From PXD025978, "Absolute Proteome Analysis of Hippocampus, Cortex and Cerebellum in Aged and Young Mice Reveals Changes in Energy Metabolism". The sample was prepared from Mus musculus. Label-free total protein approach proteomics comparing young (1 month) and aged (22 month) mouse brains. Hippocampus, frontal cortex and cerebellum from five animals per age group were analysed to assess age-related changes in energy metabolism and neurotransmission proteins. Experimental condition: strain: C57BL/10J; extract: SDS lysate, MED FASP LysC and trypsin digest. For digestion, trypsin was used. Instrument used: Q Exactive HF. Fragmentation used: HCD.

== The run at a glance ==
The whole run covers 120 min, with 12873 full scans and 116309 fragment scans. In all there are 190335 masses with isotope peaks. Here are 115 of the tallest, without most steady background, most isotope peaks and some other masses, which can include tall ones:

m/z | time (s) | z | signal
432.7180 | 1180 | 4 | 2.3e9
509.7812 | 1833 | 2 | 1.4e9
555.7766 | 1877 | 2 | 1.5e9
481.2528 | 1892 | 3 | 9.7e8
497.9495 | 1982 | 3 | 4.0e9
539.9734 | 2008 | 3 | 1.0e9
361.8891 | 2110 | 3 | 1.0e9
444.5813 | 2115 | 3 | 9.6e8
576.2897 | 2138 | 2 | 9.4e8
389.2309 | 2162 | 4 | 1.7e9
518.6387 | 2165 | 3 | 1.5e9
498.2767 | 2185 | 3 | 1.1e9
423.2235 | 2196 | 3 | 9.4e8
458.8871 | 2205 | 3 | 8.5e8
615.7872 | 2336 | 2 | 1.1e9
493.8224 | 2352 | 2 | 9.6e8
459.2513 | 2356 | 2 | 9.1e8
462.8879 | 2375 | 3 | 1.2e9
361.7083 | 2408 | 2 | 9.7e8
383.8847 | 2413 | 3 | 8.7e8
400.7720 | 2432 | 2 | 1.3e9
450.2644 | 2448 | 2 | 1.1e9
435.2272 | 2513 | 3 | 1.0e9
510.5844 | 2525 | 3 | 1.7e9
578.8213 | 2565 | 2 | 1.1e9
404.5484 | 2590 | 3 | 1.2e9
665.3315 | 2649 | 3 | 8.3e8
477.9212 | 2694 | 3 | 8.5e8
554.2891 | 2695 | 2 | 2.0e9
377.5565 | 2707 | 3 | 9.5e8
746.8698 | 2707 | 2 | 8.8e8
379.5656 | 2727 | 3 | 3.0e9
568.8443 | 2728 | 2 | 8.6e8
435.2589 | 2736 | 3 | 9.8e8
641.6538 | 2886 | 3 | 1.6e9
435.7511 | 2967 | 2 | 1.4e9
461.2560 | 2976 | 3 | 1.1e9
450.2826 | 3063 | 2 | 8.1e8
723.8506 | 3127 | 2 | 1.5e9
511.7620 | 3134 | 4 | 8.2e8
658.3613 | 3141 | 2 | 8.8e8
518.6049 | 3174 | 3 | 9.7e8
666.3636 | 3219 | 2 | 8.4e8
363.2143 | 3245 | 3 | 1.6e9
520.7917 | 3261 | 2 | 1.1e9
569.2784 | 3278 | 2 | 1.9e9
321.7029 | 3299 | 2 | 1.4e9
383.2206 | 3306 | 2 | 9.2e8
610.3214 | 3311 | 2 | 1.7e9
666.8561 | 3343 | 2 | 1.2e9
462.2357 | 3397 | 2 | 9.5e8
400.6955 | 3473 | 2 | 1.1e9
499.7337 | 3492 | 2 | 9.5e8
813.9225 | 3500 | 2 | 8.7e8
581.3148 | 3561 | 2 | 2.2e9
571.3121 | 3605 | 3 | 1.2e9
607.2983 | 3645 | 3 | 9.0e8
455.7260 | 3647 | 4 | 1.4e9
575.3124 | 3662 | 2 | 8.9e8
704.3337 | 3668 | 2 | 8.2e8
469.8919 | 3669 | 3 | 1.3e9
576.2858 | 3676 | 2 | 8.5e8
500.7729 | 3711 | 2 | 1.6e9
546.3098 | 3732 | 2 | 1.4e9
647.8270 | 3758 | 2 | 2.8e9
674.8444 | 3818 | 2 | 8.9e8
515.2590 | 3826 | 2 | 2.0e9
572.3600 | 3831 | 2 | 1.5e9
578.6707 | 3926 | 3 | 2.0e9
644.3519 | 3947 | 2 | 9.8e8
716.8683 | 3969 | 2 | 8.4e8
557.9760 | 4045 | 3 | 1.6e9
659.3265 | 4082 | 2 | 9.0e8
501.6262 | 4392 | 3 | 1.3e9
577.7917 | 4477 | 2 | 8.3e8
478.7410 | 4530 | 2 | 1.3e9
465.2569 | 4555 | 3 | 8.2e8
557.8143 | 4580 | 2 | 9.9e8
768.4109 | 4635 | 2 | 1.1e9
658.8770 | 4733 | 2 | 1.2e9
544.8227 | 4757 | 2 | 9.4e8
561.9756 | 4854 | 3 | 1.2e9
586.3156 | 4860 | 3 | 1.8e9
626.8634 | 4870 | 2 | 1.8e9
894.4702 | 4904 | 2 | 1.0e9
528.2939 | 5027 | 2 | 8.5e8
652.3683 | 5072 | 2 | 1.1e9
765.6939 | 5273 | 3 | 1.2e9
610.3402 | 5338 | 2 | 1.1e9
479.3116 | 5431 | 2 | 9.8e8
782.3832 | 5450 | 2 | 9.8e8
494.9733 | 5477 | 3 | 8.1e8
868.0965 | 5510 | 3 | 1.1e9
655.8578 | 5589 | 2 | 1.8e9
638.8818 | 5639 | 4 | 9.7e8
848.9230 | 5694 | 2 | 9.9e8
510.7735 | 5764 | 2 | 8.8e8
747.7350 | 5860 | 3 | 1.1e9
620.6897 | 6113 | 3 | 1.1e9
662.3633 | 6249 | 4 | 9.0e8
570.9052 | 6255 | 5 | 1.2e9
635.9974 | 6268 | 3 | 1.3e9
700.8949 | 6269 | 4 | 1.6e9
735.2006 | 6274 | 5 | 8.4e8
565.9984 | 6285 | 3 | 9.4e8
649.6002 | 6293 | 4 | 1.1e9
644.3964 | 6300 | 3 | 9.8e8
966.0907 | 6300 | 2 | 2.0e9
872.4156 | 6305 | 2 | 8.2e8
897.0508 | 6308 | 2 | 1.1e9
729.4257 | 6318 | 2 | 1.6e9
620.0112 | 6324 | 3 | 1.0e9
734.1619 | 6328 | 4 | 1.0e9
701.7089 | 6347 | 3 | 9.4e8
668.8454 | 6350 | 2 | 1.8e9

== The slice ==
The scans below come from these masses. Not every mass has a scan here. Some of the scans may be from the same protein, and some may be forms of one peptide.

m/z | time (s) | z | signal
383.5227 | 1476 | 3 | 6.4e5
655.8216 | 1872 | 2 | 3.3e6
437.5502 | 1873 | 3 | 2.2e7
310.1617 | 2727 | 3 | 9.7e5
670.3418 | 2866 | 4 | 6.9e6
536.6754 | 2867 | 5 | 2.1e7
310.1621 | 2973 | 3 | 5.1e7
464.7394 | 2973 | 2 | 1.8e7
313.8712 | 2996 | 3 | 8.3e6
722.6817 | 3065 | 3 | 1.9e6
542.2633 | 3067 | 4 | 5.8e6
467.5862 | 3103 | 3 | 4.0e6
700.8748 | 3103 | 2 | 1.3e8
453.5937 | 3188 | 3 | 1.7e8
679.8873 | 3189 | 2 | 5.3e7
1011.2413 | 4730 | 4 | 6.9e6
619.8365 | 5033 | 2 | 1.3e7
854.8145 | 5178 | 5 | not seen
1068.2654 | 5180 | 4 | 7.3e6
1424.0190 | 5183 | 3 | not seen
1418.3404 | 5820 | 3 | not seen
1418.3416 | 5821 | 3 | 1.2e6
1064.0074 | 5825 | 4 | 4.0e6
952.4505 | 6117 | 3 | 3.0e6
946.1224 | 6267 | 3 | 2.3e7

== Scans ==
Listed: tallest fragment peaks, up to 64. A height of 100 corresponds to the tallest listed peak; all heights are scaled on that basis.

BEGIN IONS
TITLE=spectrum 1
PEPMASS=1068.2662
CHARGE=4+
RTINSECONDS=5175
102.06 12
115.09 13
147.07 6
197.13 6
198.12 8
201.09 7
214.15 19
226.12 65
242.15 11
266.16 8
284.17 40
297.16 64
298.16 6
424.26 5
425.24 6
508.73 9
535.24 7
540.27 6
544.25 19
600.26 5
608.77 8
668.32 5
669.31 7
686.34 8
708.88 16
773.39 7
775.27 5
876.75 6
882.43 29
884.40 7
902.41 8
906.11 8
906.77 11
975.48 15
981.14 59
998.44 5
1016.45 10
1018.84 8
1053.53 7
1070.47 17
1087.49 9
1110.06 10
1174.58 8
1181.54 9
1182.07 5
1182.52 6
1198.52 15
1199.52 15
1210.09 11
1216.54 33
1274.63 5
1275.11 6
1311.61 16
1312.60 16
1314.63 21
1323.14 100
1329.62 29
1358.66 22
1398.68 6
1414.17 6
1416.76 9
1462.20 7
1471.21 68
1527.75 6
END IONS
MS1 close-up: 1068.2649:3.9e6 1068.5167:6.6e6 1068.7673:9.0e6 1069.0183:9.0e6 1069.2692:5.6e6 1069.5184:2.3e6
What each peak is: {"284.17": "y2 +HK", "1416.76": "y12", "708.88": "y12^2", "1110.06": "y19^2", "1174.58": "y20^2 +E", "1210.09": "y21^2 +A", "1274.63": "y22^2 +E", "1323.14": "y23^2 +P", "882.43": "y23^3", "1358.66": "y24^2 +A", "906.11": "y24^3", "1471.21": "y26^2 +PQ", "981.14": "y26^3", "1527.75": "y27^2 +L", "1018.84": "y27^3", "1314.63": "y35^3", "242.15": "b2 +QI", "686.34": "b6", "902.41": "b8 +SE", "1016.45": "b9 +N", "1087.49": "b10 +A", "1216.54": "b11 +E", "1329.62": "b12 +L", "266.16": "y2-H2O", "1414.17": "y25-NH3^2", "1462.20": "y26-H2O^2", "424.26": "b4-H2O", "425.24": "b4-NH3", "540.27": "b5-NH3", "668.32": "b6-H2O", "669.31": "b6-NH3", "884.40": "b8-H2O", "998.44": "b9-H2O", "1070.47": "b10-NH3", "1198.52": "b11-H2O", "1199.52": "b11-NH3", "1311.61": "b12-H2O", "1312.60": "b12-NH3", "214.15": "a2", "198.12": "internal PQ-CO", "201.09": "internal AE", "226.12": "internal PQ", "297.16": "internal PQA", "102.06": "immonium E"}
Call: QISIDESENAELPQAPEAENSTEELEPSPPLRQLEDHK
Estimated probability: 0.90

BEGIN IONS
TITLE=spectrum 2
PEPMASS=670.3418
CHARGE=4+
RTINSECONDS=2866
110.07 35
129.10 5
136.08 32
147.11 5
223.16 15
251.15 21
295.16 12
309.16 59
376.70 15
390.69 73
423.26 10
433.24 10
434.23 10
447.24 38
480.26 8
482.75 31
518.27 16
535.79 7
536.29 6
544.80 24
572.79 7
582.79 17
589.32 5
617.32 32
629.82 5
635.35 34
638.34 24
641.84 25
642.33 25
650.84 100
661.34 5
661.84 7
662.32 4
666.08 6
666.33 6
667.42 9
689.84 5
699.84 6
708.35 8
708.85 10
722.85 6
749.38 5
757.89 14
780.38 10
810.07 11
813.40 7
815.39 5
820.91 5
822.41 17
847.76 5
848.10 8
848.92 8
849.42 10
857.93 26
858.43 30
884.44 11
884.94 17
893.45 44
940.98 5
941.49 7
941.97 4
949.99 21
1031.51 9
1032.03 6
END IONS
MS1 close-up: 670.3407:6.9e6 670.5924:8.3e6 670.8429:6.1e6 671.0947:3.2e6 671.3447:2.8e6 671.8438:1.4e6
What each peak is: {"423.26": "y7^2", "544.80": "y9^2 +QD", "650.84": "y11^2 +PD", "434.23": "y11^3", "708.35": "y12^2 +D", "757.89": "y13^2 +V", "822.41": "y14^2 +E", "857.93": "y15^2 +A", "949.99": "y17^2 +LA", "1031.51": "y18^2 +Y", "810.07": "y22^3", "847.76": "y23^3 +L", "251.15": "b2 +HL", "480.26": "b5 +ATG", "617.32": "b6 +H", "309.16": "b6^2", "780.38": "b7 +Y", "390.69": "b7^2", "447.24": "b8^2 +L", "482.75": "b9^2 +A", "518.27": "b10^2 +A", "582.79": "b11^2 +E", "689.84": "b13^2 +VD", "535.79": "y9-H2O^2", "536.29": "y9-NH3^2", "641.84": "y11-H2O^2", "642.33": "y11-NH3^2", "699.84": "y12-NH3^2", "749.38": "y13-NH3^2", "813.40": "y14-H2O^2", "848.92": "y15-H2O^2", "849.42": "y15-NH3^2", "884.44": "y16-H2O^2", "884.94": "y16-NH3^2", "940.98": "y17-H2O^2", "223.16": "a2", "589.32": "a6", "666.08": "prec-NH3^4", "893.45": "prec^3", "110.07": "immonium H", "136.08": "immonium Y", "666.33": "prec-NH3^4 iso1", "708.85": "y12^2 iso1", "858.43": "y15^2 iso1"}
Call: HLATGHYLAAEVDPDQDASRSRLR
Estimated probability: 0.99

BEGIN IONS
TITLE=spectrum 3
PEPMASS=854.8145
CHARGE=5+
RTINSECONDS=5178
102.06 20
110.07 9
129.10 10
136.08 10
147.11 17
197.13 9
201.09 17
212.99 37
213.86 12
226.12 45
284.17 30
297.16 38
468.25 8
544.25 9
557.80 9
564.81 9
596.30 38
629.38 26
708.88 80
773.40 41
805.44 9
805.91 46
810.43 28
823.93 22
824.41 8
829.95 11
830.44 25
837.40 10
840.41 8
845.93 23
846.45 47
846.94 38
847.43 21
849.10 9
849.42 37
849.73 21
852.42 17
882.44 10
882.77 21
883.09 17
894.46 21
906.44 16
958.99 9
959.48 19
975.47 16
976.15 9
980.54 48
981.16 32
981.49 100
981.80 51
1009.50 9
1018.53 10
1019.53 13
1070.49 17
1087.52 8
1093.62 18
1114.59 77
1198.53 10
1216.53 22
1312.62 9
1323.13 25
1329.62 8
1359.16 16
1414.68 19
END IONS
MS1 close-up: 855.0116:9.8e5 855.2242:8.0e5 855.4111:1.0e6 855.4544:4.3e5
The same neutral mass as scan 1, in a different charge state and at about the same time. Recurring here: that scan's b11, b12, y2, y12^2, y23^2 and y23^3.
What each peak is: {"147.11": "y1 +K", "284.17": "y2 +H", "708.88": "y12^2", "773.40": "y13^2 +E", "829.95": "y14^2 +L", "894.46": "y15^2 +E", "958.99": "y16^2 +E", "1009.50": "y17^2 +T", "1323.13": "y23^2", "882.44": "y23^3", "1216.53": "b11", "1329.62": "b12 +L", "129.10": "y1-H2O", "1198.53": "b11-H2O", "297.16": "internal PQA", "102.06": "immonium E", "110.07": "immonium H", "882.77": "y23^3 iso1", "959.48": "y16^2 iso1"}
Call: QISIDESENAELPQAPEAENSTEELEPSPPLRQLEDHK
Estimated probability: 0.90
Probable second peptide in the scan: VPVGDQPPDIEFQIR [z=2] - b2 197.13, b5 468.25, b6 596.30, b10 1018.53, y9 1114.59

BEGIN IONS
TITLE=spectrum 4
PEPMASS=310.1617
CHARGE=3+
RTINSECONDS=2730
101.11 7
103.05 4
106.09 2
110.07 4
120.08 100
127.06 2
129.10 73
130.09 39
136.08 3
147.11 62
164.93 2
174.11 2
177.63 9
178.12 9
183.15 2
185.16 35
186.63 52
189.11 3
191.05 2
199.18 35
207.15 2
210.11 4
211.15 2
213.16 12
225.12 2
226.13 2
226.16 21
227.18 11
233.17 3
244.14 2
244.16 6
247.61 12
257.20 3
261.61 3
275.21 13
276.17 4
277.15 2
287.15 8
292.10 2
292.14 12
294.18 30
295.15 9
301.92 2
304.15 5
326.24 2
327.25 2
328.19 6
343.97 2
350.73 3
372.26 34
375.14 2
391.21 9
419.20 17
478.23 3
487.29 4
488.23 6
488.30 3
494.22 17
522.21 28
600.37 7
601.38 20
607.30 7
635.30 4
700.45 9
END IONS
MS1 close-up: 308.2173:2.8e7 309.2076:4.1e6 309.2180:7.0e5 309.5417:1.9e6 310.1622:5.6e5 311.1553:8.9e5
What each peak is: {"147.11": "y1 +K", "294.18": "y2 +F", "391.21": "y6^2", "419.20": "b3 +FRD", "210.11": "b3^2", "522.21": "b4 +C", "261.61": "b4^2", "635.30": "b5 +L", "129.10": "y1-H2O", "130.09": "y1-NH3", "276.17": "y2-H2O", "277.15": "y2-NH3", "304.15": "y5-H2O^2", "287.15": "b2-NH3", "494.22": "a4", "607.30": "a5", "375.14": "internal RDC", "488.23": "internal RDCL", "101.11": "immonium K", "120.08": "immonium F"}
Call: FRDCLFK
Estimated probability: 0.99
Probable second peptide in the scan: LIVLDPKK [z=3] - b2 227.18, y2 275.21, b3 326.24, y3 372.26, y4 487.29, y5 600.37

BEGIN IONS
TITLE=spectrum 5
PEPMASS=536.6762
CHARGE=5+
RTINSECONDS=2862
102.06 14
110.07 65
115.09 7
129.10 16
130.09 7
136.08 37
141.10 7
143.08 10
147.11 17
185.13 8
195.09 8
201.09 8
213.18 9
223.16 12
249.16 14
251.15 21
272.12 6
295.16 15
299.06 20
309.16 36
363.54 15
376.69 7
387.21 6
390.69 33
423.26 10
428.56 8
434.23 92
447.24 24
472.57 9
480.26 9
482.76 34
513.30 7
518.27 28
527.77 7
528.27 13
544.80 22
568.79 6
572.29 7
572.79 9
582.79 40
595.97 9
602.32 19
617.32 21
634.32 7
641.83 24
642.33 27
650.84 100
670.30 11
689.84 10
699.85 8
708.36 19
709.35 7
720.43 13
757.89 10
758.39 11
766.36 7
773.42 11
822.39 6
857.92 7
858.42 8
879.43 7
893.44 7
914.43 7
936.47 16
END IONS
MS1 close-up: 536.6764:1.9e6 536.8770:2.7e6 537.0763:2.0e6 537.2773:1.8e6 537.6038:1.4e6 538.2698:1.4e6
What each peak is: {"423.26": "y7^2", "544.80": "y9^2 +QD", "363.54": "y9^3", "602.32": "y10^2 +D", "650.84": "y11^2 +P", "434.23": "y11^3", "708.36": "y12^2 +D", "472.57": "y12^3", "757.89": "y13^2 +V", "572.29": "y15^3 +AE", "893.44": "y16^2 +A", "595.97": "y16^3", "251.15": "b2 +HL", "480.26": "b5 +ATG", "617.32": "b6 +H", "309.16": "b6^2", "390.69": "b7^2 +Y", "447.24": "b8^2 +L", "482.76": "b9^2 +A", "518.27": "b10^2 +A", "582.79": "b11^2 +E", "689.84": "b13^2 +VD", "641.83": "y11-H2O^2", "642.33": "y11-NH3^2", "223.16": "a2", "115.09": "internal AA-CO", "143.08": "internal AA", "185.13": "internal LA", "195.09": "internal GH", "201.09": "internal AE", "272.12": "internal AAE", "102.06": "immonium E", "110.07": "immonium H", "136.08": "immonium Y", "758.39": "y13^2 iso1"}
Call: HLATGHYLAAEVDPDQDASRSRLR selected as M+1
Estimated probability: 0.99

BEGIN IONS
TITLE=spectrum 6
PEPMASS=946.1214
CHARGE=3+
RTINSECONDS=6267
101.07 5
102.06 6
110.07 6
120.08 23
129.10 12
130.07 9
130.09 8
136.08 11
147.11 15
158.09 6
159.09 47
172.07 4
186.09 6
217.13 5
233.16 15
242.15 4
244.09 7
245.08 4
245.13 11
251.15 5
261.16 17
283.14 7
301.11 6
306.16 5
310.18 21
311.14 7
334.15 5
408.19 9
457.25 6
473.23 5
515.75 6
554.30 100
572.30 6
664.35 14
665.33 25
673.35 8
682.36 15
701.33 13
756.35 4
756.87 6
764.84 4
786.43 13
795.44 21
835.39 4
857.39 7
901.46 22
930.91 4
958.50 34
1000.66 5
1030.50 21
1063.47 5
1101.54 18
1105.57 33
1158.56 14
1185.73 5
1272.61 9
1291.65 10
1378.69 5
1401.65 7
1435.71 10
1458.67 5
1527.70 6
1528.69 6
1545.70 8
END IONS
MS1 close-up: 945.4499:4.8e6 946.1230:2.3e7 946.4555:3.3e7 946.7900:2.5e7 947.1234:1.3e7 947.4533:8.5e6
What each peak is: {"147.11": "y1 +K", "310.18": "y2 +Y", "457.25": "y3 +F", "554.30": "y4 +P", "682.36": "y5 +Q", "795.44": "y6 +I", "958.50": "y7 +Y", "1105.57": "y8 +F", "1291.65": "y9 +W", "1378.69": "y10 +S", "1435.71": "y11 +G", "186.09": "b2 +NA", "473.23": "b4 +MR", "572.30": "b5 +V", "673.35": "b6 +T", "786.43": "b7 +L", "901.46": "b8 +D", "1030.50": "b9 +E", "515.75": "b9^2", "1101.54": "b10 +A", "1158.56": "b11 +G", "1272.61": "b12 +N", "1401.65": "b13 +E", "701.33": "b13^2", "1458.67": "b14 +G", "1545.70": "b15 +S", "129.10": "y1-H2O", "130.09": "y1-NH3", "665.33": "y5-NH3", "1527.70": "b15-H2O", "1528.69": "b15-NH3", "764.84": "b15-NH3^2", "857.39": "b16-H2O^2", "158.09": "a2", "172.07": "internal GN", "217.13": "internal PF-CO", "242.15": "internal IQ", "244.09": "internal NE", "245.08": "internal DE", "245.13": "internal PF", "283.14": "internal FY-CO", "301.11": "internal GNE", "306.16": "internal WF-CO", "311.14": "internal FY", "334.15": "internal WF", "408.19": "internal PFY", "101.07": "immonium Q", "102.06": "immonium E", "120.08": "immonium F", "136.08": "immonium Y", "159.09": "immonium W"}
Call: NAMRVTLDEAGNEGSWFYIQPFYK
Estimated probability: 0.99

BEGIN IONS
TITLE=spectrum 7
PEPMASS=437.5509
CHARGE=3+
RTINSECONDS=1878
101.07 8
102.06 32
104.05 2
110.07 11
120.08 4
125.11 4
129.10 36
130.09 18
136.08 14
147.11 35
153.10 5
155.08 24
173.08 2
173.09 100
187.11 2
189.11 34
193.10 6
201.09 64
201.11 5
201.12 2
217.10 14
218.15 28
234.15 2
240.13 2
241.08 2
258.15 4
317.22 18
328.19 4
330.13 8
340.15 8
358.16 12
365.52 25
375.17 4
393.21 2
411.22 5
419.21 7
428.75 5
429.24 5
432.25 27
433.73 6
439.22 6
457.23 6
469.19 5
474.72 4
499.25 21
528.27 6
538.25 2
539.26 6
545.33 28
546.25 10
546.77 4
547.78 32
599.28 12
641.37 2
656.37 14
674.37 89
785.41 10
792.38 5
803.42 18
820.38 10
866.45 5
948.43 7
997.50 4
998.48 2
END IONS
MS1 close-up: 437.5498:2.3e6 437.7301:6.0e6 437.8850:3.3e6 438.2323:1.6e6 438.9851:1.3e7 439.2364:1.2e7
What each peak is: {"147.11": "y1 +K", "866.45": "y7", "433.73": "y7^2", "997.50": "y8 +M", "499.25": "y8^2", "547.78": "y9^2 +P", "365.52": "y9^3", "599.28": "y10^2 +C", "217.10": "b2 +LC", "129.10": "y1-H2O", "130.09": "y1-NH3", "258.15": "y2-NH3", "539.26": "y9-NH3^2", "189.11": "a2", "101.07": "immonium Q", "104.05": "immonium M", "136.08": "immonium Y"}
Call: LCPMNRYSAQK
Estimated probability: 0.99
Probable second peptide in the scan: AEEIDVAK [z=2] - b2 201.09, y2 218.15, y3 317.22, b3 330.13, y4 432.25, y5 545.33, y6 674.37, y7 803.42

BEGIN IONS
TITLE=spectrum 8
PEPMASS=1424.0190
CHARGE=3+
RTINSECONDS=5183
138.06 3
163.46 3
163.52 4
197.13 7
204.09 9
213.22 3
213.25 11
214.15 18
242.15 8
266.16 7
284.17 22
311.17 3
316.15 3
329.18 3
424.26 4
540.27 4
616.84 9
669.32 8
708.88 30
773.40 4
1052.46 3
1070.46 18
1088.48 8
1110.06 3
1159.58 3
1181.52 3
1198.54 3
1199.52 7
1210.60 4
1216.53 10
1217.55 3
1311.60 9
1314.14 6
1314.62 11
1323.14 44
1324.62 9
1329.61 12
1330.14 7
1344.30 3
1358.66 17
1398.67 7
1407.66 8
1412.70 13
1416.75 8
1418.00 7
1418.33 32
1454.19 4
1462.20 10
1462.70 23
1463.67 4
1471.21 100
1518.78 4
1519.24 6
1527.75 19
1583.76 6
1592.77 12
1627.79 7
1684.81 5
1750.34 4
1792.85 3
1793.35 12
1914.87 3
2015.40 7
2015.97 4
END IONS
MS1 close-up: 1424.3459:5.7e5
Same neutral mass as scan 1, at another charge and at about the same time. Shared peaks include scan 1's y2, y12, y12^2, y19^2, y23^2, y24^2, y26^2 and y27^2.
What each peak is: {"284.17": "y2 +HK", "616.84": "y10^2", "1416.75": "y12 +PS", "708.88": "y12^2", "773.40": "y13^2 +E", "1110.06": "y19^2", "1323.14": "y23^2", "1358.66": "y24^2 +A", "1471.21": "y26^2 +PQ", "1527.75": "y27^2 +L", "1627.79": "y29^2 +AE", "1684.81": "y30^2 +N", "1792.85": "y32^2 +SE", "1914.87": "y34^2 +DE", "242.15": "b2 +QI", "329.18": "b3 +S", "1216.53": "b11", "1329.61": "b12 +L", "266.16": "y2-H2O", "1314.14": "y23-H2O^2", "1314.62": "y23-NH3^2", "1462.20": "y26-H2O^2", "1462.70": "y26-NH3^2", "1519.24": "y27-NH3^2", "1583.76": "y28-NH3^2", "311.17": "b3-H2O", "424.26": "b4-H2O", "540.27": "b5-NH3", "669.32": "b6-NH3", "1070.46": "b10-NH3", "1198.54": "b11-H2O", "1199.52": "b11-NH3", "1311.60": "b12-H2O", "214.15": "a2", "1418.00": "prec-H2O^3", "1418.33": "prec-NH3^3", "316.15": "internal SID"}
Call: QISIDESENAELPQAPEAENSTEELEPSPPLRQLEDHK
Estimated probability: 0.90

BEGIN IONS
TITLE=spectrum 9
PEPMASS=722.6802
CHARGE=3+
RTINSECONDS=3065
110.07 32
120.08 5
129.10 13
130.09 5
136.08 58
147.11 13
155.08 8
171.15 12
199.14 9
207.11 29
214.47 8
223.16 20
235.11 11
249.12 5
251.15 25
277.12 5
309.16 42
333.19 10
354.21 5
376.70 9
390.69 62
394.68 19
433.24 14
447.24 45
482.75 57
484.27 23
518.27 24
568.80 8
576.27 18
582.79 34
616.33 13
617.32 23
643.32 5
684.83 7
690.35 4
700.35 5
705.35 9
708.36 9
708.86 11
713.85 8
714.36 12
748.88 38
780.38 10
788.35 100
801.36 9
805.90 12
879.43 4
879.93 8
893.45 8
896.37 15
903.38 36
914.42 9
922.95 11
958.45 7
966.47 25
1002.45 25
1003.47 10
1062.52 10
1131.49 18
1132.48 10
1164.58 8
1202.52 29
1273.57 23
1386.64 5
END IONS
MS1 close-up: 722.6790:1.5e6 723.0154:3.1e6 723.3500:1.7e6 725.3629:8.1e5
Relative to scan 2, this peptide measures about 512.32 Da lighter. Recurring here: scan 2's b6, b6^2, b7, b7^2, b8^2, b9^2, b10^2 and b11^2. Moved by the same mass, divided by the ion's charge: scan 2's y11^2 to 394.68 (y7^2 here).
What each peak is: {"333.19": "y3 +ASR", "576.27": "y5 +QD", "788.35": "y7 +PD", "394.68": "y7^2", "903.38": "y8 +D", "1002.45": "y9 +V", "1131.49": "y10 +E", "1202.52": "y11 +A", "1273.57": "y12 +A", "1386.64": "y13 +L", "958.45": "y18^2", "251.15": "b2 +HL", "617.32": "b6", "309.16": "b6^2", "780.38": "b7 +Y", "390.69": "b7^2", "893.45": "b8 +L", "447.24": "b8^2", "482.75": "b9^2 +A", "518.27": "b10^2 +A", "1164.58": "b11 +E", "582.79": "b11^2", "684.83": "y13-H2O^2", "914.42": "y17-NH3^2", "223.16": "a2", "110.07": "immonium H", "136.08": "immonium Y"}
Call: HLATGHYLAAEVDPDQDASR
Estimated probability: 0.99

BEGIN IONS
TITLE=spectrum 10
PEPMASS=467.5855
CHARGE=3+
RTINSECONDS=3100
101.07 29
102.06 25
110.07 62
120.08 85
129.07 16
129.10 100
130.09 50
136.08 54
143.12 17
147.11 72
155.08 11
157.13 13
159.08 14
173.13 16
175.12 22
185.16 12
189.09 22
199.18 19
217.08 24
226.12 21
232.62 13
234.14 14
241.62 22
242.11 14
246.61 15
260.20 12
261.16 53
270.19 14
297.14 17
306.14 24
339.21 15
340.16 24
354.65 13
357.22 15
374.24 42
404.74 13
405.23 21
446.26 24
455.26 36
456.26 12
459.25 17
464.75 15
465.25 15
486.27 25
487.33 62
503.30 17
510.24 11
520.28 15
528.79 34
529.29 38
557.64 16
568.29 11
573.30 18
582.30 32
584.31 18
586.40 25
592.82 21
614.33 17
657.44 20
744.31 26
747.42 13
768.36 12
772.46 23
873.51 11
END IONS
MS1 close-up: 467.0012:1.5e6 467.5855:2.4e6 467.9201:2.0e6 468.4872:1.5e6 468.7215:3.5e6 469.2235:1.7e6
What each peak is: {"147.11": "y1 +K", "261.16": "y2 +N", "374.24": "y3 +L", "487.33": "y4 +L", "586.40": "y5 +V", "772.46": "y7 +DA", "873.51": "y8 +T", "155.08": "b2 +PG", "226.12": "b3 +A", "340.16": "b4 +N", "744.31": "b8", "129.10": "y1-H2O", "130.09": "y1-NH3", "510.24": "b6-H2O"}
Call: PGANSTTDAVLLNK
Estimated probability: 0.99

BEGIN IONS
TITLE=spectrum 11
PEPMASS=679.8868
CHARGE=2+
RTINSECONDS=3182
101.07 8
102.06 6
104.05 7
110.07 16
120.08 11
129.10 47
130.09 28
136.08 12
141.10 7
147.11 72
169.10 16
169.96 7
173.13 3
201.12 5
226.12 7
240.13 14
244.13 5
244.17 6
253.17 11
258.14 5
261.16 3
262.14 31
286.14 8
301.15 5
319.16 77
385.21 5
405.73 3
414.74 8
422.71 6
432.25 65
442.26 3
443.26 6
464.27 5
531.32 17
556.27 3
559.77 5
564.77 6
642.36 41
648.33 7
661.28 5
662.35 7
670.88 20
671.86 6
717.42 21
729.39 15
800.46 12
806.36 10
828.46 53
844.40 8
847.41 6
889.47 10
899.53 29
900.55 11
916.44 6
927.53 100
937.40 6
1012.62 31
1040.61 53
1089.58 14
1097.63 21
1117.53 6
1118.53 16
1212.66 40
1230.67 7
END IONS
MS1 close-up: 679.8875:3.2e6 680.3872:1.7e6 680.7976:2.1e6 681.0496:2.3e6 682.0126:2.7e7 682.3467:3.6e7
What each peak is: {"147.11": "y1 +K", "262.14": "y2 +D", "319.16": "y3 +G", "432.25": "y4 +I", "531.32": "y5 +V", "717.42": "y7 +SV", "889.47": "y9 +GD", "1089.58": "y11 +SI", "642.36": "b6", "729.39": "b7 +S", "828.46": "b8 +V", "414.74": "b8^2", "927.53": "b9 +V", "464.27": "b9^2", "1040.61": "b10 +I", "1097.63": "b11 +G", "1212.66": "b12 +D", "129.10": "y1-H2O", "130.09": "y1-NH3", "244.13": "y2-H2O", "301.15": "y3-H2O", "253.17": "b2-NH3", "405.73": "b8-H2O^2", "800.46": "a8", "899.53": "a9", "1012.62": "a10", "670.88": "prec-H2O^2", "173.13": "internal SI-CO", "201.12": "internal SI", "240.13": "internal SIG-H2O", "258.14": "internal SIG", "286.14": "internal IGD", "385.21": "internal VIGD"}
Call: LRSIGDSVVIGDK
Estimated probability: 0.99

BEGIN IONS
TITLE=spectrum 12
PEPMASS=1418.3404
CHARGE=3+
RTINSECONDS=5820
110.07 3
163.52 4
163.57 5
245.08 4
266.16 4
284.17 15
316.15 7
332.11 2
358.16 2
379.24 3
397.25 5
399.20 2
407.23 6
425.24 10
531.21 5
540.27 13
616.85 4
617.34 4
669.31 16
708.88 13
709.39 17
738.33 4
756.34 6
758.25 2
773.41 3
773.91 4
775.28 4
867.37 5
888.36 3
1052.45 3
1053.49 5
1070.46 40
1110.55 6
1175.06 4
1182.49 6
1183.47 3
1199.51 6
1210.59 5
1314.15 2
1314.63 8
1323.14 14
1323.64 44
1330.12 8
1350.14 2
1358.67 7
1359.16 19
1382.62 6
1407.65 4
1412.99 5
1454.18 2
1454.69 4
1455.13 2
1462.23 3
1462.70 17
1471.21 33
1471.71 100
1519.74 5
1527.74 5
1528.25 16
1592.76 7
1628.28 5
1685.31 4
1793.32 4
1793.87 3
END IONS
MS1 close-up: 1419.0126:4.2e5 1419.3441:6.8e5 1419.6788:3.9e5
Relative to scan 8, the neutral mass is about 17.04 Da lighter. Recurring here: scan 8's y2, y10^2, y12^2, y13^2, y23^2, y24^2, y26^2 and y27^2. Moved by the same mass: scan 8's b11 to 1199.51.
What each peak is: {"284.17": "y2 +HK", "399.20": "y3 +D", "616.85": "y10^2", "708.88": "y12^2 +PS", "773.41": "y13^2 +E", "1323.14": "y23^2", "1358.67": "y24^2 +A", "1471.21": "y26^2 +PQ", "1527.74": "y27^2 +L", "425.24": "b4", "540.27": "b5 +D", "669.31": "b6 +E", "756.34": "b7 +S", "1070.46": "b10 +ENA", "1199.51": "b11 +E", "266.16": "y2-H2O", "1314.15": "y23-H2O^2", "1314.63": "y23-NH3^2", "1350.14": "y24-NH3^2", "1462.70": "y26-NH3^2", "407.23": "b4-H2O", "738.33": "b7-H2O", "867.37": "b8-H2O", "1052.45": "b10-H2O", "1182.49": "b11-NH3", "397.25": "a4", "245.08": "internal DE", "316.15": "internal SID", "332.11": "internal DES", "358.16": "internal IDE", "110.07": "immonium H", "617.34": "y10^2 iso1", "709.39": "y12^2 iso1", "773.91": "y13^2 iso1", "1359.16": "y24^2 iso1", "1471.71": "y26^2 iso1", "1528.25": "y27^2 iso1"}
Call: [Gln->pyro-Glu]-QISIDESENAELPQAPEAENSTEELEPSPPLRQLEDHK
Estimated probability: 0.90

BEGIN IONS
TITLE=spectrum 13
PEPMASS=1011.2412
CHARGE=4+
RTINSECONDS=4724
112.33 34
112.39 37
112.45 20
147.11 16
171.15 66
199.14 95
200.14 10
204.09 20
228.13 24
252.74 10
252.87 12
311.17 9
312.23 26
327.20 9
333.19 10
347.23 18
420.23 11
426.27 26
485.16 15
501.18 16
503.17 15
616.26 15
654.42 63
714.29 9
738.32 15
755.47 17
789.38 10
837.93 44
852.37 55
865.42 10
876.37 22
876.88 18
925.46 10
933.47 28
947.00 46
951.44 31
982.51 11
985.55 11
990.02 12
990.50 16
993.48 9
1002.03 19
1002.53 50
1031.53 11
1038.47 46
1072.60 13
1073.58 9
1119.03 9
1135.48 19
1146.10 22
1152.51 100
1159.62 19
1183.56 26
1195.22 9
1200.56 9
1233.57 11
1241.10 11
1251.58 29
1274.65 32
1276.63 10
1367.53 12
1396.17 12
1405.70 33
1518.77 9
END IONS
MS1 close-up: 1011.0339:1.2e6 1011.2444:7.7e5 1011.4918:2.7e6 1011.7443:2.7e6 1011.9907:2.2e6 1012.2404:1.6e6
What each peak is: {"147.11": "y1 +K", "333.19": "y2 +W", "420.23": "y3 +S", "738.32": "y6 +CNT", "852.37": "y7 +N", "951.44": "y8 +V", "1038.47": "y9 +S", "1152.51": "y10 +N", "1251.58": "y11 +V", "199.14": "b2 +VV", "312.23": "b3 +L", "426.27": "b4 +N", "1146.10": "b22^2", "1274.65": "b25^2 +PGC", "1135.48": "y10-NH3", "1233.57": "y11-H2O", "171.15": "a2", "228.13": "internal LN", "311.17": "internal NPV", "327.20": "internal VLN", "501.18": "internal PGCNE"}
Call: VVLNPVNAGQPLHASSHQLVDNPGCNEVNSVNCNTSWK
Estimated probability: 0.90

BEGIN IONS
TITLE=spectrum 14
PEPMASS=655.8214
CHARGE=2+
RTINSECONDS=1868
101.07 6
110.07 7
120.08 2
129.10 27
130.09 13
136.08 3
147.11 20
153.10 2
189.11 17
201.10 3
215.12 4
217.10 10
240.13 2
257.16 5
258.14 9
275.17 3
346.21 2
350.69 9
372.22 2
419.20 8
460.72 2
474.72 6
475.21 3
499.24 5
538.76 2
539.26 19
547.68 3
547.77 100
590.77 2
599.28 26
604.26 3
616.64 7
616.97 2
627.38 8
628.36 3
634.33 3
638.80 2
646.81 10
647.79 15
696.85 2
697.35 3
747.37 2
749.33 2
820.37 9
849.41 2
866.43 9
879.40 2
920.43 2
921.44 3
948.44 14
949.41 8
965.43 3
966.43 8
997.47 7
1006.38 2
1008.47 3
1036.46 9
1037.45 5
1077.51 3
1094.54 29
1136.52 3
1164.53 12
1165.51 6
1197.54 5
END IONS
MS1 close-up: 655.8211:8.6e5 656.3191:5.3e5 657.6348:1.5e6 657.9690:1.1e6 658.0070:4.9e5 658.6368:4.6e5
Same neutral mass as scan 7, at another charge and at about the same time. Recurring here: that scan's b2, y1, y7, y8^2, y9^2 and y10^2.
What each peak is: {"147.11": "y1 +K", "275.17": "y2 +Q", "346.21": "y3 +A", "866.43": "y7", "997.47": "y8 +M", "499.24": "y8^2", "1094.54": "y9 +P", "547.77": "y9^2", "1197.54": "y10 +C", "599.28": "y10^2", "217.10": "b2 +LC", "965.43": "b8", "1036.46": "b9 +A", "1164.53": "b10 +Q", "129.10": "y1-H2O", "130.09": "y1-NH3", "257.16": "y2-H2O", "258.14": "y2-NH3", "849.41": "y7-NH3", "1077.51": "y9-NH3", "538.76": "y9-H2O^2", "539.26": "y9-NH3^2", "590.77": "y10-NH3^2", "189.11": "a2", "1008.47": "a9", "646.81": "prec-H2O^2", "749.33": "internal PMNRYS", "101.07": "immonium Q", "136.08": "immonium Y"}
Call: LCPMNRYSAQK
Estimated probability: 0.99

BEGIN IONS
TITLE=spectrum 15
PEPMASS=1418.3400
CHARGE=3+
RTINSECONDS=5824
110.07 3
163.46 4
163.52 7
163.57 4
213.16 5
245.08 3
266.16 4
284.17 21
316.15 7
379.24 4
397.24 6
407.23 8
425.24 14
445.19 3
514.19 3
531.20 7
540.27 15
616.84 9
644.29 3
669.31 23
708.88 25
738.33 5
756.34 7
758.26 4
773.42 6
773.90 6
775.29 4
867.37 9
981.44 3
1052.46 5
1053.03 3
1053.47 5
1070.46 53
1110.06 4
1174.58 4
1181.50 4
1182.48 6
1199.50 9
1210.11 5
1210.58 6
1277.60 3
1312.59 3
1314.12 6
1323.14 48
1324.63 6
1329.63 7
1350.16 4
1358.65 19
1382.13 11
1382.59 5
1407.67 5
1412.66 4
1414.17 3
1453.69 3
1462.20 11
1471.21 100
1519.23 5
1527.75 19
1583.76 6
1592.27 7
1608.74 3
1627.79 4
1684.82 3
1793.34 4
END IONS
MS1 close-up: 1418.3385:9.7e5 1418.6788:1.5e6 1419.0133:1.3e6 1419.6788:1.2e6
The same precursor as scan 12 and at about the same time. Shared peaks include scan 12's b11, y2, y10^2, y12^2, y23^2, y24^2, y26^2 and y27^2.
What each peak is: {"284.17": "y2 +HK", "616.84": "y10^2", "708.88": "y12^2 +PS", "1053.03": "y18^2", "1110.06": "y19^2 +N", "1174.58": "y20^2 +E", "1323.14": "y23^2 +PEA", "1358.65": "y24^2 +A", "1471.21": "y26^2 +PQ", "1527.75": "y27^2 +L", "1592.27": "y28^2 +E", "1627.79": "y29^2 +A", "1684.82": "y30^2 +N", "425.24": "b4", "540.27": "b5 +D", "669.31": "b6 +E", "756.34": "b7 +S", "1070.46": "b10 +ENA", "1199.50": "b11 +E", "1312.59": "b12 +L", "1608.74": "b15 +PQA", "266.16": "y2-H2O", "1314.12": "y23-H2O^2", "1350.16": "y24-NH3^2", "1414.17": "y25-NH3^2", "1462.20": "y26-H2O^2", "1519.23": "y27-NH3^2", "1583.76": "y28-NH3^2", "407.23": "b4-H2O", "738.33": "b7-H2O", "867.37": "b8-H2O", "1052.46": "b10-H2O", "1181.50": "b11-H2O", "1182.48": "b11-NH3", "397.24": "a4", "1412.66": "prec-NH3^3", "245.08": "internal DE", "316.15": "internal SID", "445.19": "internal SIDE", "110.07": "immonium H"}
Call: [Gln->pyro-Glu]-QISIDESENAELPQAPEAENSTEELEPSPPLRQLEDHK
Estimated probability: 0.90

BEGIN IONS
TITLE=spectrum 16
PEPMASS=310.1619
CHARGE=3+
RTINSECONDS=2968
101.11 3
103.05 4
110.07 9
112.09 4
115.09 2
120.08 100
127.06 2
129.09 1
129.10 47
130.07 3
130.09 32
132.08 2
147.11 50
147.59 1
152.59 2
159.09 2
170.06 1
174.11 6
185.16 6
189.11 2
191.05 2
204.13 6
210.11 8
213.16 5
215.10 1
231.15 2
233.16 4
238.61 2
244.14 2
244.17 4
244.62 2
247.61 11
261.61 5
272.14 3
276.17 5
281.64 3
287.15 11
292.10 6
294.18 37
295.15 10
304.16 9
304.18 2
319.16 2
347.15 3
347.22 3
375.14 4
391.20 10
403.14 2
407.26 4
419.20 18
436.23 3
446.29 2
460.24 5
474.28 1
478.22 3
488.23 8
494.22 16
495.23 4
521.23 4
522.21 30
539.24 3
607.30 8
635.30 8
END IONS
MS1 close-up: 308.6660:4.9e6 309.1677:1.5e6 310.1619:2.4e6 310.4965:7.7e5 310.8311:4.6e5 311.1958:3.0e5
The same precursor as scan 4, but 4 min later. The peaks in common include scan 4's b3, b3^2, b4, b4^2, b5, y1, y2 and y6^2.
What each peak is: {"147.11": "y1 +K", "294.18": "y2 +F", "147.59": "y2^2", "407.26": "y3 +L", "204.13": "y3^2", "391.20": "y6^2 +RDC", "152.59": "b2^2 +FR", "419.20": "b3 +D", "210.11": "b3^2", "522.21": "b4 +C", "261.61": "b4^2", "635.30": "b5 +L", "129.10": "y1-H2O", "130.09": "y1-NH3", "276.17": "y2-H2O", "287.15": "b2-NH3", "494.22": "a4", "607.30": "a5", "304.16": "prec-H2O^3", "272.14": "internal RD", "375.14": "internal RDC", "488.23": "internal RDCL", "101.11": "immonium K", "112.09": "immonium R-NH3", "120.08": "immonium F"}
Call: FRDCLFK
Estimated probability: 0.99

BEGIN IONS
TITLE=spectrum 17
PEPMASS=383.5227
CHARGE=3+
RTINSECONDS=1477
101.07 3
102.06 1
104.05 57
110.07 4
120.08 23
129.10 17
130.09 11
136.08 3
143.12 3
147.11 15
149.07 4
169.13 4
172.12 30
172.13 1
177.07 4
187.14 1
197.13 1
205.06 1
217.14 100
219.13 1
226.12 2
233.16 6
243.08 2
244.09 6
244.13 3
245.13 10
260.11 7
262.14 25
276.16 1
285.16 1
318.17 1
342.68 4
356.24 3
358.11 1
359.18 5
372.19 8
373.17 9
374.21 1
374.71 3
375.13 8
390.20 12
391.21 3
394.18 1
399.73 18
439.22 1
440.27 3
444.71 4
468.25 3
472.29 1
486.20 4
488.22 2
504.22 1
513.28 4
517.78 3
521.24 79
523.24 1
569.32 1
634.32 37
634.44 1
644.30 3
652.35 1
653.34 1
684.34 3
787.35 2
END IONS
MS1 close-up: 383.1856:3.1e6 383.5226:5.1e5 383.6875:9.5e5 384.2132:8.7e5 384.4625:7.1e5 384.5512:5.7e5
What each peak is: {"147.11": "y1 +K", "440.27": "y3 +HR", "569.32": "y4 +E", "285.16": "y4^2", "684.34": "y5 +D", "342.68": "y5^2", "787.35": "y6 +C", "394.18": "y6^2", "444.71": "y7^2 +T", "129.10": "y1-H2O", "130.09": "y1-NH3", "276.16": "y4-H2O^2", "233.16": "a2", "102.06": "immonium E", "110.07": "immonium H", "120.08": "immonium F"}
Call: FLTCDEHRK
Estimated probability: 0.90

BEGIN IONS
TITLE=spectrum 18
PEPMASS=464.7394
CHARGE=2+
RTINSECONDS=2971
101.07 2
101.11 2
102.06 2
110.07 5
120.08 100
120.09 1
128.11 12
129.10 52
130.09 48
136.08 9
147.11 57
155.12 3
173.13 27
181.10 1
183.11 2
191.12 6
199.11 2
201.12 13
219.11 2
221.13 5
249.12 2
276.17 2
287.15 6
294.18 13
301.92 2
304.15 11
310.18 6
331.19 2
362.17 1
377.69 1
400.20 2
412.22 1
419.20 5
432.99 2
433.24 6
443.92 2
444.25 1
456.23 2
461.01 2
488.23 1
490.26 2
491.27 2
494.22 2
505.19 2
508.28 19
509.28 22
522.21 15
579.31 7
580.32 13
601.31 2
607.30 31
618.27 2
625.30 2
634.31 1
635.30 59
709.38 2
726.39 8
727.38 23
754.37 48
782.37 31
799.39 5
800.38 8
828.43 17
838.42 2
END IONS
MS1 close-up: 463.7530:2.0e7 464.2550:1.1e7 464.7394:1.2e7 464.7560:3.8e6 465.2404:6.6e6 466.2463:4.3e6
Same neutral mass as scan 16, in a different charge state and at about the same time. Recurring here: that scan's b3, b4, b5, y1 and y2.
What each peak is: {"147.11": "y1 +K", "294.18": "y2 +F", "625.30": "y5 +DCL", "419.20": "b3 +FRD", "522.21": "b4 +C", "635.30": "b5 +L", "782.37": "b6 +F", "129.10": "y1-H2O", "130.09": "y1-NH3", "276.17": "y2-H2O", "304.15": "y5-H2O^2", "287.15": "b2-NH3", "505.19": "b4-NH3", "618.27": "b5-NH3", "494.22": "a4", "607.30": "a5", "754.37": "a6", "456.23": "prec-NH3^2", "488.23": "internal RDCL", "101.11": "immonium K", "120.08": "immonium F"}
Call: FRDCLFK
Estimated probability: 0.95

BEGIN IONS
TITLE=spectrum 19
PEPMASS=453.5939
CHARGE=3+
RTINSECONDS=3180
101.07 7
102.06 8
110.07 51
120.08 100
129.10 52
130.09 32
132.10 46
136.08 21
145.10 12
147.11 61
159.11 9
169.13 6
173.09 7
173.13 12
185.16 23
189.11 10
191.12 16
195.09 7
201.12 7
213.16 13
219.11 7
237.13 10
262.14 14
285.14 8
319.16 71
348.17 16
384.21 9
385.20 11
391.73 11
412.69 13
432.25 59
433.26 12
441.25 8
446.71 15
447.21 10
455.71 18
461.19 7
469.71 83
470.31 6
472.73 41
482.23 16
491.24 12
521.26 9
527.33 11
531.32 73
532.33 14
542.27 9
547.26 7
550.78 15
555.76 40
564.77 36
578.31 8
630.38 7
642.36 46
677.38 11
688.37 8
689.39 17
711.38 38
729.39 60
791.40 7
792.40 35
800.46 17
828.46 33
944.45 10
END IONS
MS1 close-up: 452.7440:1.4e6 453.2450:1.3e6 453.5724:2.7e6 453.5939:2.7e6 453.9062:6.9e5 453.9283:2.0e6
Same neutral mass as scan 11, in a different charge state and at about the same time. Shared peaks include scan 11's b6, b7, b8, y1, y2, y3, y4 and y5.
What each peak is: {"147.11": "y1 +K", "262.14": "y2 +D", "319.16": "y3 +G", "432.25": "y4 +I", "531.32": "y5 +V", "630.38": "y6 +V", "470.31": "b4", "527.33": "b5 +G", "642.36": "b6 +D", "729.39": "b7 +S", "828.46": "b8 +V", "129.10": "y1-H2O", "130.09": "y1-NH3", "711.38": "b7-H2O", "800.46": "a8"}
Call: LRSIGDSVVIGDK
Estimated probability: 0.99

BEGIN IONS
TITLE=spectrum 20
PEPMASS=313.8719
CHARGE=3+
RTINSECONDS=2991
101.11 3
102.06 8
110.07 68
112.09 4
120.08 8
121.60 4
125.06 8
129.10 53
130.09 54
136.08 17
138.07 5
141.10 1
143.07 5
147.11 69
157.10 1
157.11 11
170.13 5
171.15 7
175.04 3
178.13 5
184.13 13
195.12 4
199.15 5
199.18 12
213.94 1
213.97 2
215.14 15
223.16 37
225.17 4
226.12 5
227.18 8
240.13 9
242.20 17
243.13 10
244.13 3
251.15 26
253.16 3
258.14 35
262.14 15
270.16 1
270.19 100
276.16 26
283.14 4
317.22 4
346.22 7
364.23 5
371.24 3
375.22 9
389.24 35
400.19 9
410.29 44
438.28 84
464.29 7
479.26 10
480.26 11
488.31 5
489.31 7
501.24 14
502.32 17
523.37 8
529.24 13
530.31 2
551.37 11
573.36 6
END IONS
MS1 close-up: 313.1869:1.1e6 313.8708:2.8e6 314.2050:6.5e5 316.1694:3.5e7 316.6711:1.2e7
What each peak is: {"147.11": "y1 +K", "276.16": "y2 +E", "389.24": "y3 +L", "195.12": "y3^2", "502.32": "y4 +L", "573.36": "y5 +A", "270.19": "b2 +RL", "184.13": "b3^2 +P", "438.28": "b4 +A", "551.37": "b5 +L", "129.10": "y1-H2O", "130.09": "y1-NH3", "258.14": "y2-H2O", "253.16": "b2-NH3", "242.20": "a2", "410.29": "a4", "523.37": "a5", "199.18": "internal LL-CO", "215.14": "internal LE-CO", "227.18": "internal LL", "243.13": "internal LE", "101.11": "immonium K", "102.06": "immonium E", "112.09": "immonium R-NH3"}
Call: RLPALLEK
Estimated probability: 0.99

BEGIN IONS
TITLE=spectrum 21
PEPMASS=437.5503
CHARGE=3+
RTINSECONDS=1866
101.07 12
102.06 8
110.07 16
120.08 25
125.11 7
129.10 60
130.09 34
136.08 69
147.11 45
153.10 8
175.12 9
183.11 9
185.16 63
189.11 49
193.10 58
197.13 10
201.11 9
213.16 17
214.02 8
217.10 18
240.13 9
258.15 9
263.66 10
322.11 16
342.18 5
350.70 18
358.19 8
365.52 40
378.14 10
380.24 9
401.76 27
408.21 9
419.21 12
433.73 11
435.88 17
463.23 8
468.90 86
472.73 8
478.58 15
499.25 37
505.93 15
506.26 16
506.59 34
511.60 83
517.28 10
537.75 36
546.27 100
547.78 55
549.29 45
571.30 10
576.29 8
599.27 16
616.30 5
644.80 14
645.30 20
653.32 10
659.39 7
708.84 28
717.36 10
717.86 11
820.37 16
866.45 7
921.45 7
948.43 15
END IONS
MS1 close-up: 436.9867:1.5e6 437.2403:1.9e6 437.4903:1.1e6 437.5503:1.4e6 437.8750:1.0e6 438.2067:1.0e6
The same neutral mass as scan 14, at another charge and at about the same time. Shared peaks include that scan's b2, y1, y8^2, y9^2 and y10^2.
What each peak is: {"147.11": "y1 +K", "866.45": "y7", "433.73": "y7^2", "499.25": "y8^2 +M", "547.78": "y9^2 +P", "365.52": "y9^3", "599.27": "y10^2 +C", "217.10": "b2 +LC", "129.10": "y1-H2O", "130.09": "y1-NH3", "258.15": "y2-NH3", "189.11": "a2", "101.07": "immonium Q", "136.08": "immonium Y"}
Call: LCPMNRYSAQK
Estimated probability: 0.99

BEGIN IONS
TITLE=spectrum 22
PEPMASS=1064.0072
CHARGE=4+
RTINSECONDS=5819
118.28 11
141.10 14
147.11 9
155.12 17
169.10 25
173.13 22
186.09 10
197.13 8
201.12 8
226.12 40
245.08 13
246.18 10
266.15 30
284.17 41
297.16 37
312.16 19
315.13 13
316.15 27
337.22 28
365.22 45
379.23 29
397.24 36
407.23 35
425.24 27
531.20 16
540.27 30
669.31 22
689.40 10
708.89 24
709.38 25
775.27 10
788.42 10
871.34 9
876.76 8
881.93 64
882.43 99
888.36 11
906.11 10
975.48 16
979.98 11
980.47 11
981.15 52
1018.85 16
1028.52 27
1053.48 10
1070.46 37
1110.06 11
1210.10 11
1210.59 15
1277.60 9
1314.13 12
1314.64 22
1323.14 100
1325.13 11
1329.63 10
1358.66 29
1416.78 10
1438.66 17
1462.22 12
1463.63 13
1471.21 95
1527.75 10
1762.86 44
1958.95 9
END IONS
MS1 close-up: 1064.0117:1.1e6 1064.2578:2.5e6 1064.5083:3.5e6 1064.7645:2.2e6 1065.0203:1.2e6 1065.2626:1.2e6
Same neutral mass as scan 12, in a different charge state and at about the same time. The peaks in common include that scan's b6, b10, y2, y12^2, y23^2, y24^2, y26^2 and y27^2.
What each peak is: {"147.11": "y1 +K", "284.17": "y2 +H", "708.89": "y12^2", "1110.06": "y19^2", "1210.10": "y21^2 +AE", "1323.14": "y23^2 +PE", "882.43": "y23^3", "1358.66": "y24^2 +A", "906.11": "y24^3", "1471.21": "y26^2 +PQ", "981.15": "y26^3", "1527.75": "y27^2 +L", "1018.85": "y27^3", "312.16": "b3 +[Gln->pyro-Glu]-QIS", "425.24": "b4 +I", "540.27": "b5 +D", "669.31": "b6 +E", "1070.46": "b10", "1314.13": "y23-H2O^2", "1462.22": "y26-H2O^2", "407.23": "b4-H2O", "197.13": "a2", "397.24": "a4", "141.10": "internal AP-CO", "169.10": "internal AP", "173.13": "internal IS-CO", "186.09": "internal NA", "201.12": "internal IS", "226.12": "internal PQ", "245.08": "internal DE", "297.16": "internal PQA", "315.13": "internal ENA", "316.15": "internal SID", "709.38": "y12^2 iso1", "1314.64": "y23-H2O^2 iso1"}
Call: [Gln->pyro-Glu]-QISIDESENAELPQAPEAENSTEELEPSPPLRQLEDHK
Estimated probability: 0.90

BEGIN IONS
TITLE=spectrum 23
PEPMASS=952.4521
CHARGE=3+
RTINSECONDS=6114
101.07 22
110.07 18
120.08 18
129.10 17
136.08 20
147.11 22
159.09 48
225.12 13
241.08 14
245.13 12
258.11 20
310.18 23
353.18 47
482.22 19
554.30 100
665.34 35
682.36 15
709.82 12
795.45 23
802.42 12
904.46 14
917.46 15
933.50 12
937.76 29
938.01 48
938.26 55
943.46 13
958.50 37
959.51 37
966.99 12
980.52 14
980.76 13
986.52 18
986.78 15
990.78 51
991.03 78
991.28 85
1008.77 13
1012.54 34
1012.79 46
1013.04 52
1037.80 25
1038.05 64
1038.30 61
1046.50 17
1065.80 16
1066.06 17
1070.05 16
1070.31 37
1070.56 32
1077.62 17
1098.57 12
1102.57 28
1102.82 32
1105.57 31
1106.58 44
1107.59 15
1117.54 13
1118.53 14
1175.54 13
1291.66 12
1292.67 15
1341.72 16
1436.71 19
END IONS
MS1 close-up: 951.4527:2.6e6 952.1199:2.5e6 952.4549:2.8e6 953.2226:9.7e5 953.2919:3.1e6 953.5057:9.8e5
What each peak is: {"147.11": "y1 +K", "310.18": "y2 +Y", "554.30": "y4 +PF", "682.36": "y5 +Q", "795.45": "y6 +I", "958.50": "y7 +Y", "1105.57": "y8 +F", "1291.66": "y9 +W", "802.42": "b7", "917.46": "b8 +D", "1046.50": "b9 +E", "1117.54": "b10 +A", "709.82": "b13^2 +GN[Deamidated]E", "129.10": "y1-H2O", "665.34": "y5-NH3", "258.11": "internal EAG", "101.07": "immonium Q", "120.08": "immonium F", "136.08": "immonium Y", "159.09": "immonium W", "959.51": "y7 iso1", "1106.58": "y8 iso1", "1292.67": "y9 iso1"}
Call: NAM[Oxidation]RVTLDEAGN[Deamidated]EGSWFYIQPFYK selected as M+2
Estimated probability: 0.50
Also possible: NAM[Oxidation]RVTLDEAGNEGSWFYIQPFYK selected as M+3, 0.40
A deamidated peptide is hard to tell from a heavier isotope of the unmodified one.

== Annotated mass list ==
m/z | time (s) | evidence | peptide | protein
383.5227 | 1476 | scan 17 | FLTCDEHRK | Itpr1
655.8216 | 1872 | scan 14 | LCPMNRYSAQK | Itpr1
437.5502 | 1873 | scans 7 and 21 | LCPMNRYSAQK | Itpr1
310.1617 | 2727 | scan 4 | FRDCLFK | Itpr1 (or a close relative)
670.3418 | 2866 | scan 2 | HLATGHYLAAEVDPDQDASRSRLR | a variant or close relative of Itpr1
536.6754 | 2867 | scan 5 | HLATGHYLAAEVDPDQDASRSRLR selected as M+1 | a variant or close relative of Itpr1
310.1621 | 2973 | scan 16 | FRDCLFK | Itpr1 (or a close relative)
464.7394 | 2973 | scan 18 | FRDCLFK | Itpr1 (or a close relative)
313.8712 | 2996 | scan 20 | RLPALLEK | Itpr1 (or a close relative)
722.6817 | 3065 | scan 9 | HLATGHYLAAEVDPDQDASR | a variant or close relative of Itpr1
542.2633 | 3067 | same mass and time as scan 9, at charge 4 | HLATGHYLAAEVDPDQDASR | a variant or close relative of Itpr1
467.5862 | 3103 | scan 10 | PGANSTTDAVLLNK | Itpr1
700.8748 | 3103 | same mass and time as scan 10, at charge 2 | PGANSTTDAVLLNK | Itpr1
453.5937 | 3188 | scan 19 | LRSIGDSVVIGDK | Itpr1
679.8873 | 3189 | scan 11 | LRSIGDSVVIGDK | Itpr1
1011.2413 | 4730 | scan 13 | VVLNPVNAGQPLHASSHQLVDNPGCNEVNSVNCNTSWK | Itpr1
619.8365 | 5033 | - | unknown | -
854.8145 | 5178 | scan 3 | QISIDESENAELPQAPEAENSTEELEPSPPLRQLEDHK | a variant or close relative of Itpr1
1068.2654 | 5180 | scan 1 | QISIDESENAELPQAPEAENSTEELEPSPPLRQLEDHK | a variant or close relative of Itpr1
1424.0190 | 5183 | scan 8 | QISIDESENAELPQAPEAENSTEELEPSPPLRQLEDHK | a variant or close relative of Itpr1
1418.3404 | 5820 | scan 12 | [Gln->pyro-Glu]-QISIDESENAELPQAPEAENSTEELEPSPPLRQLEDHK | a variant or close relative of Itpr1
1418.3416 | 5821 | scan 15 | [Gln->pyro-Glu]-QISIDESENAELPQAPEAENSTEELEPSPPLRQLEDHK | a variant or close relative of Itpr1
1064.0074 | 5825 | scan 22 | [Gln->pyro-Glu]-QISIDESENAELPQAPEAENSTEELEPSPPLRQLEDHK | a variant or close relative of Itpr1
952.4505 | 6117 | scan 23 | NAM[Oxidation]RVTLDEAGN[Deamidated]EGSWFYIQPFYK selected as M+2 (uncertain) | Itpr1
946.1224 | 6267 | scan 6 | NAMRVTLDEAGNEGSWFYIQPFYK | Itpr1

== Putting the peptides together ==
- Scans 1, 2, 3, 4, 5, 6, 7, 8, 9, 10, 11, 12, 13, 14, 15, 16, 17, 18, 19, 20, 21, 22 and 23: 11 peptides of Inositol 1,4,5-trisphosphate-gated calcium channel ITPR1 (Itpr1, P11881) or of its close relatives.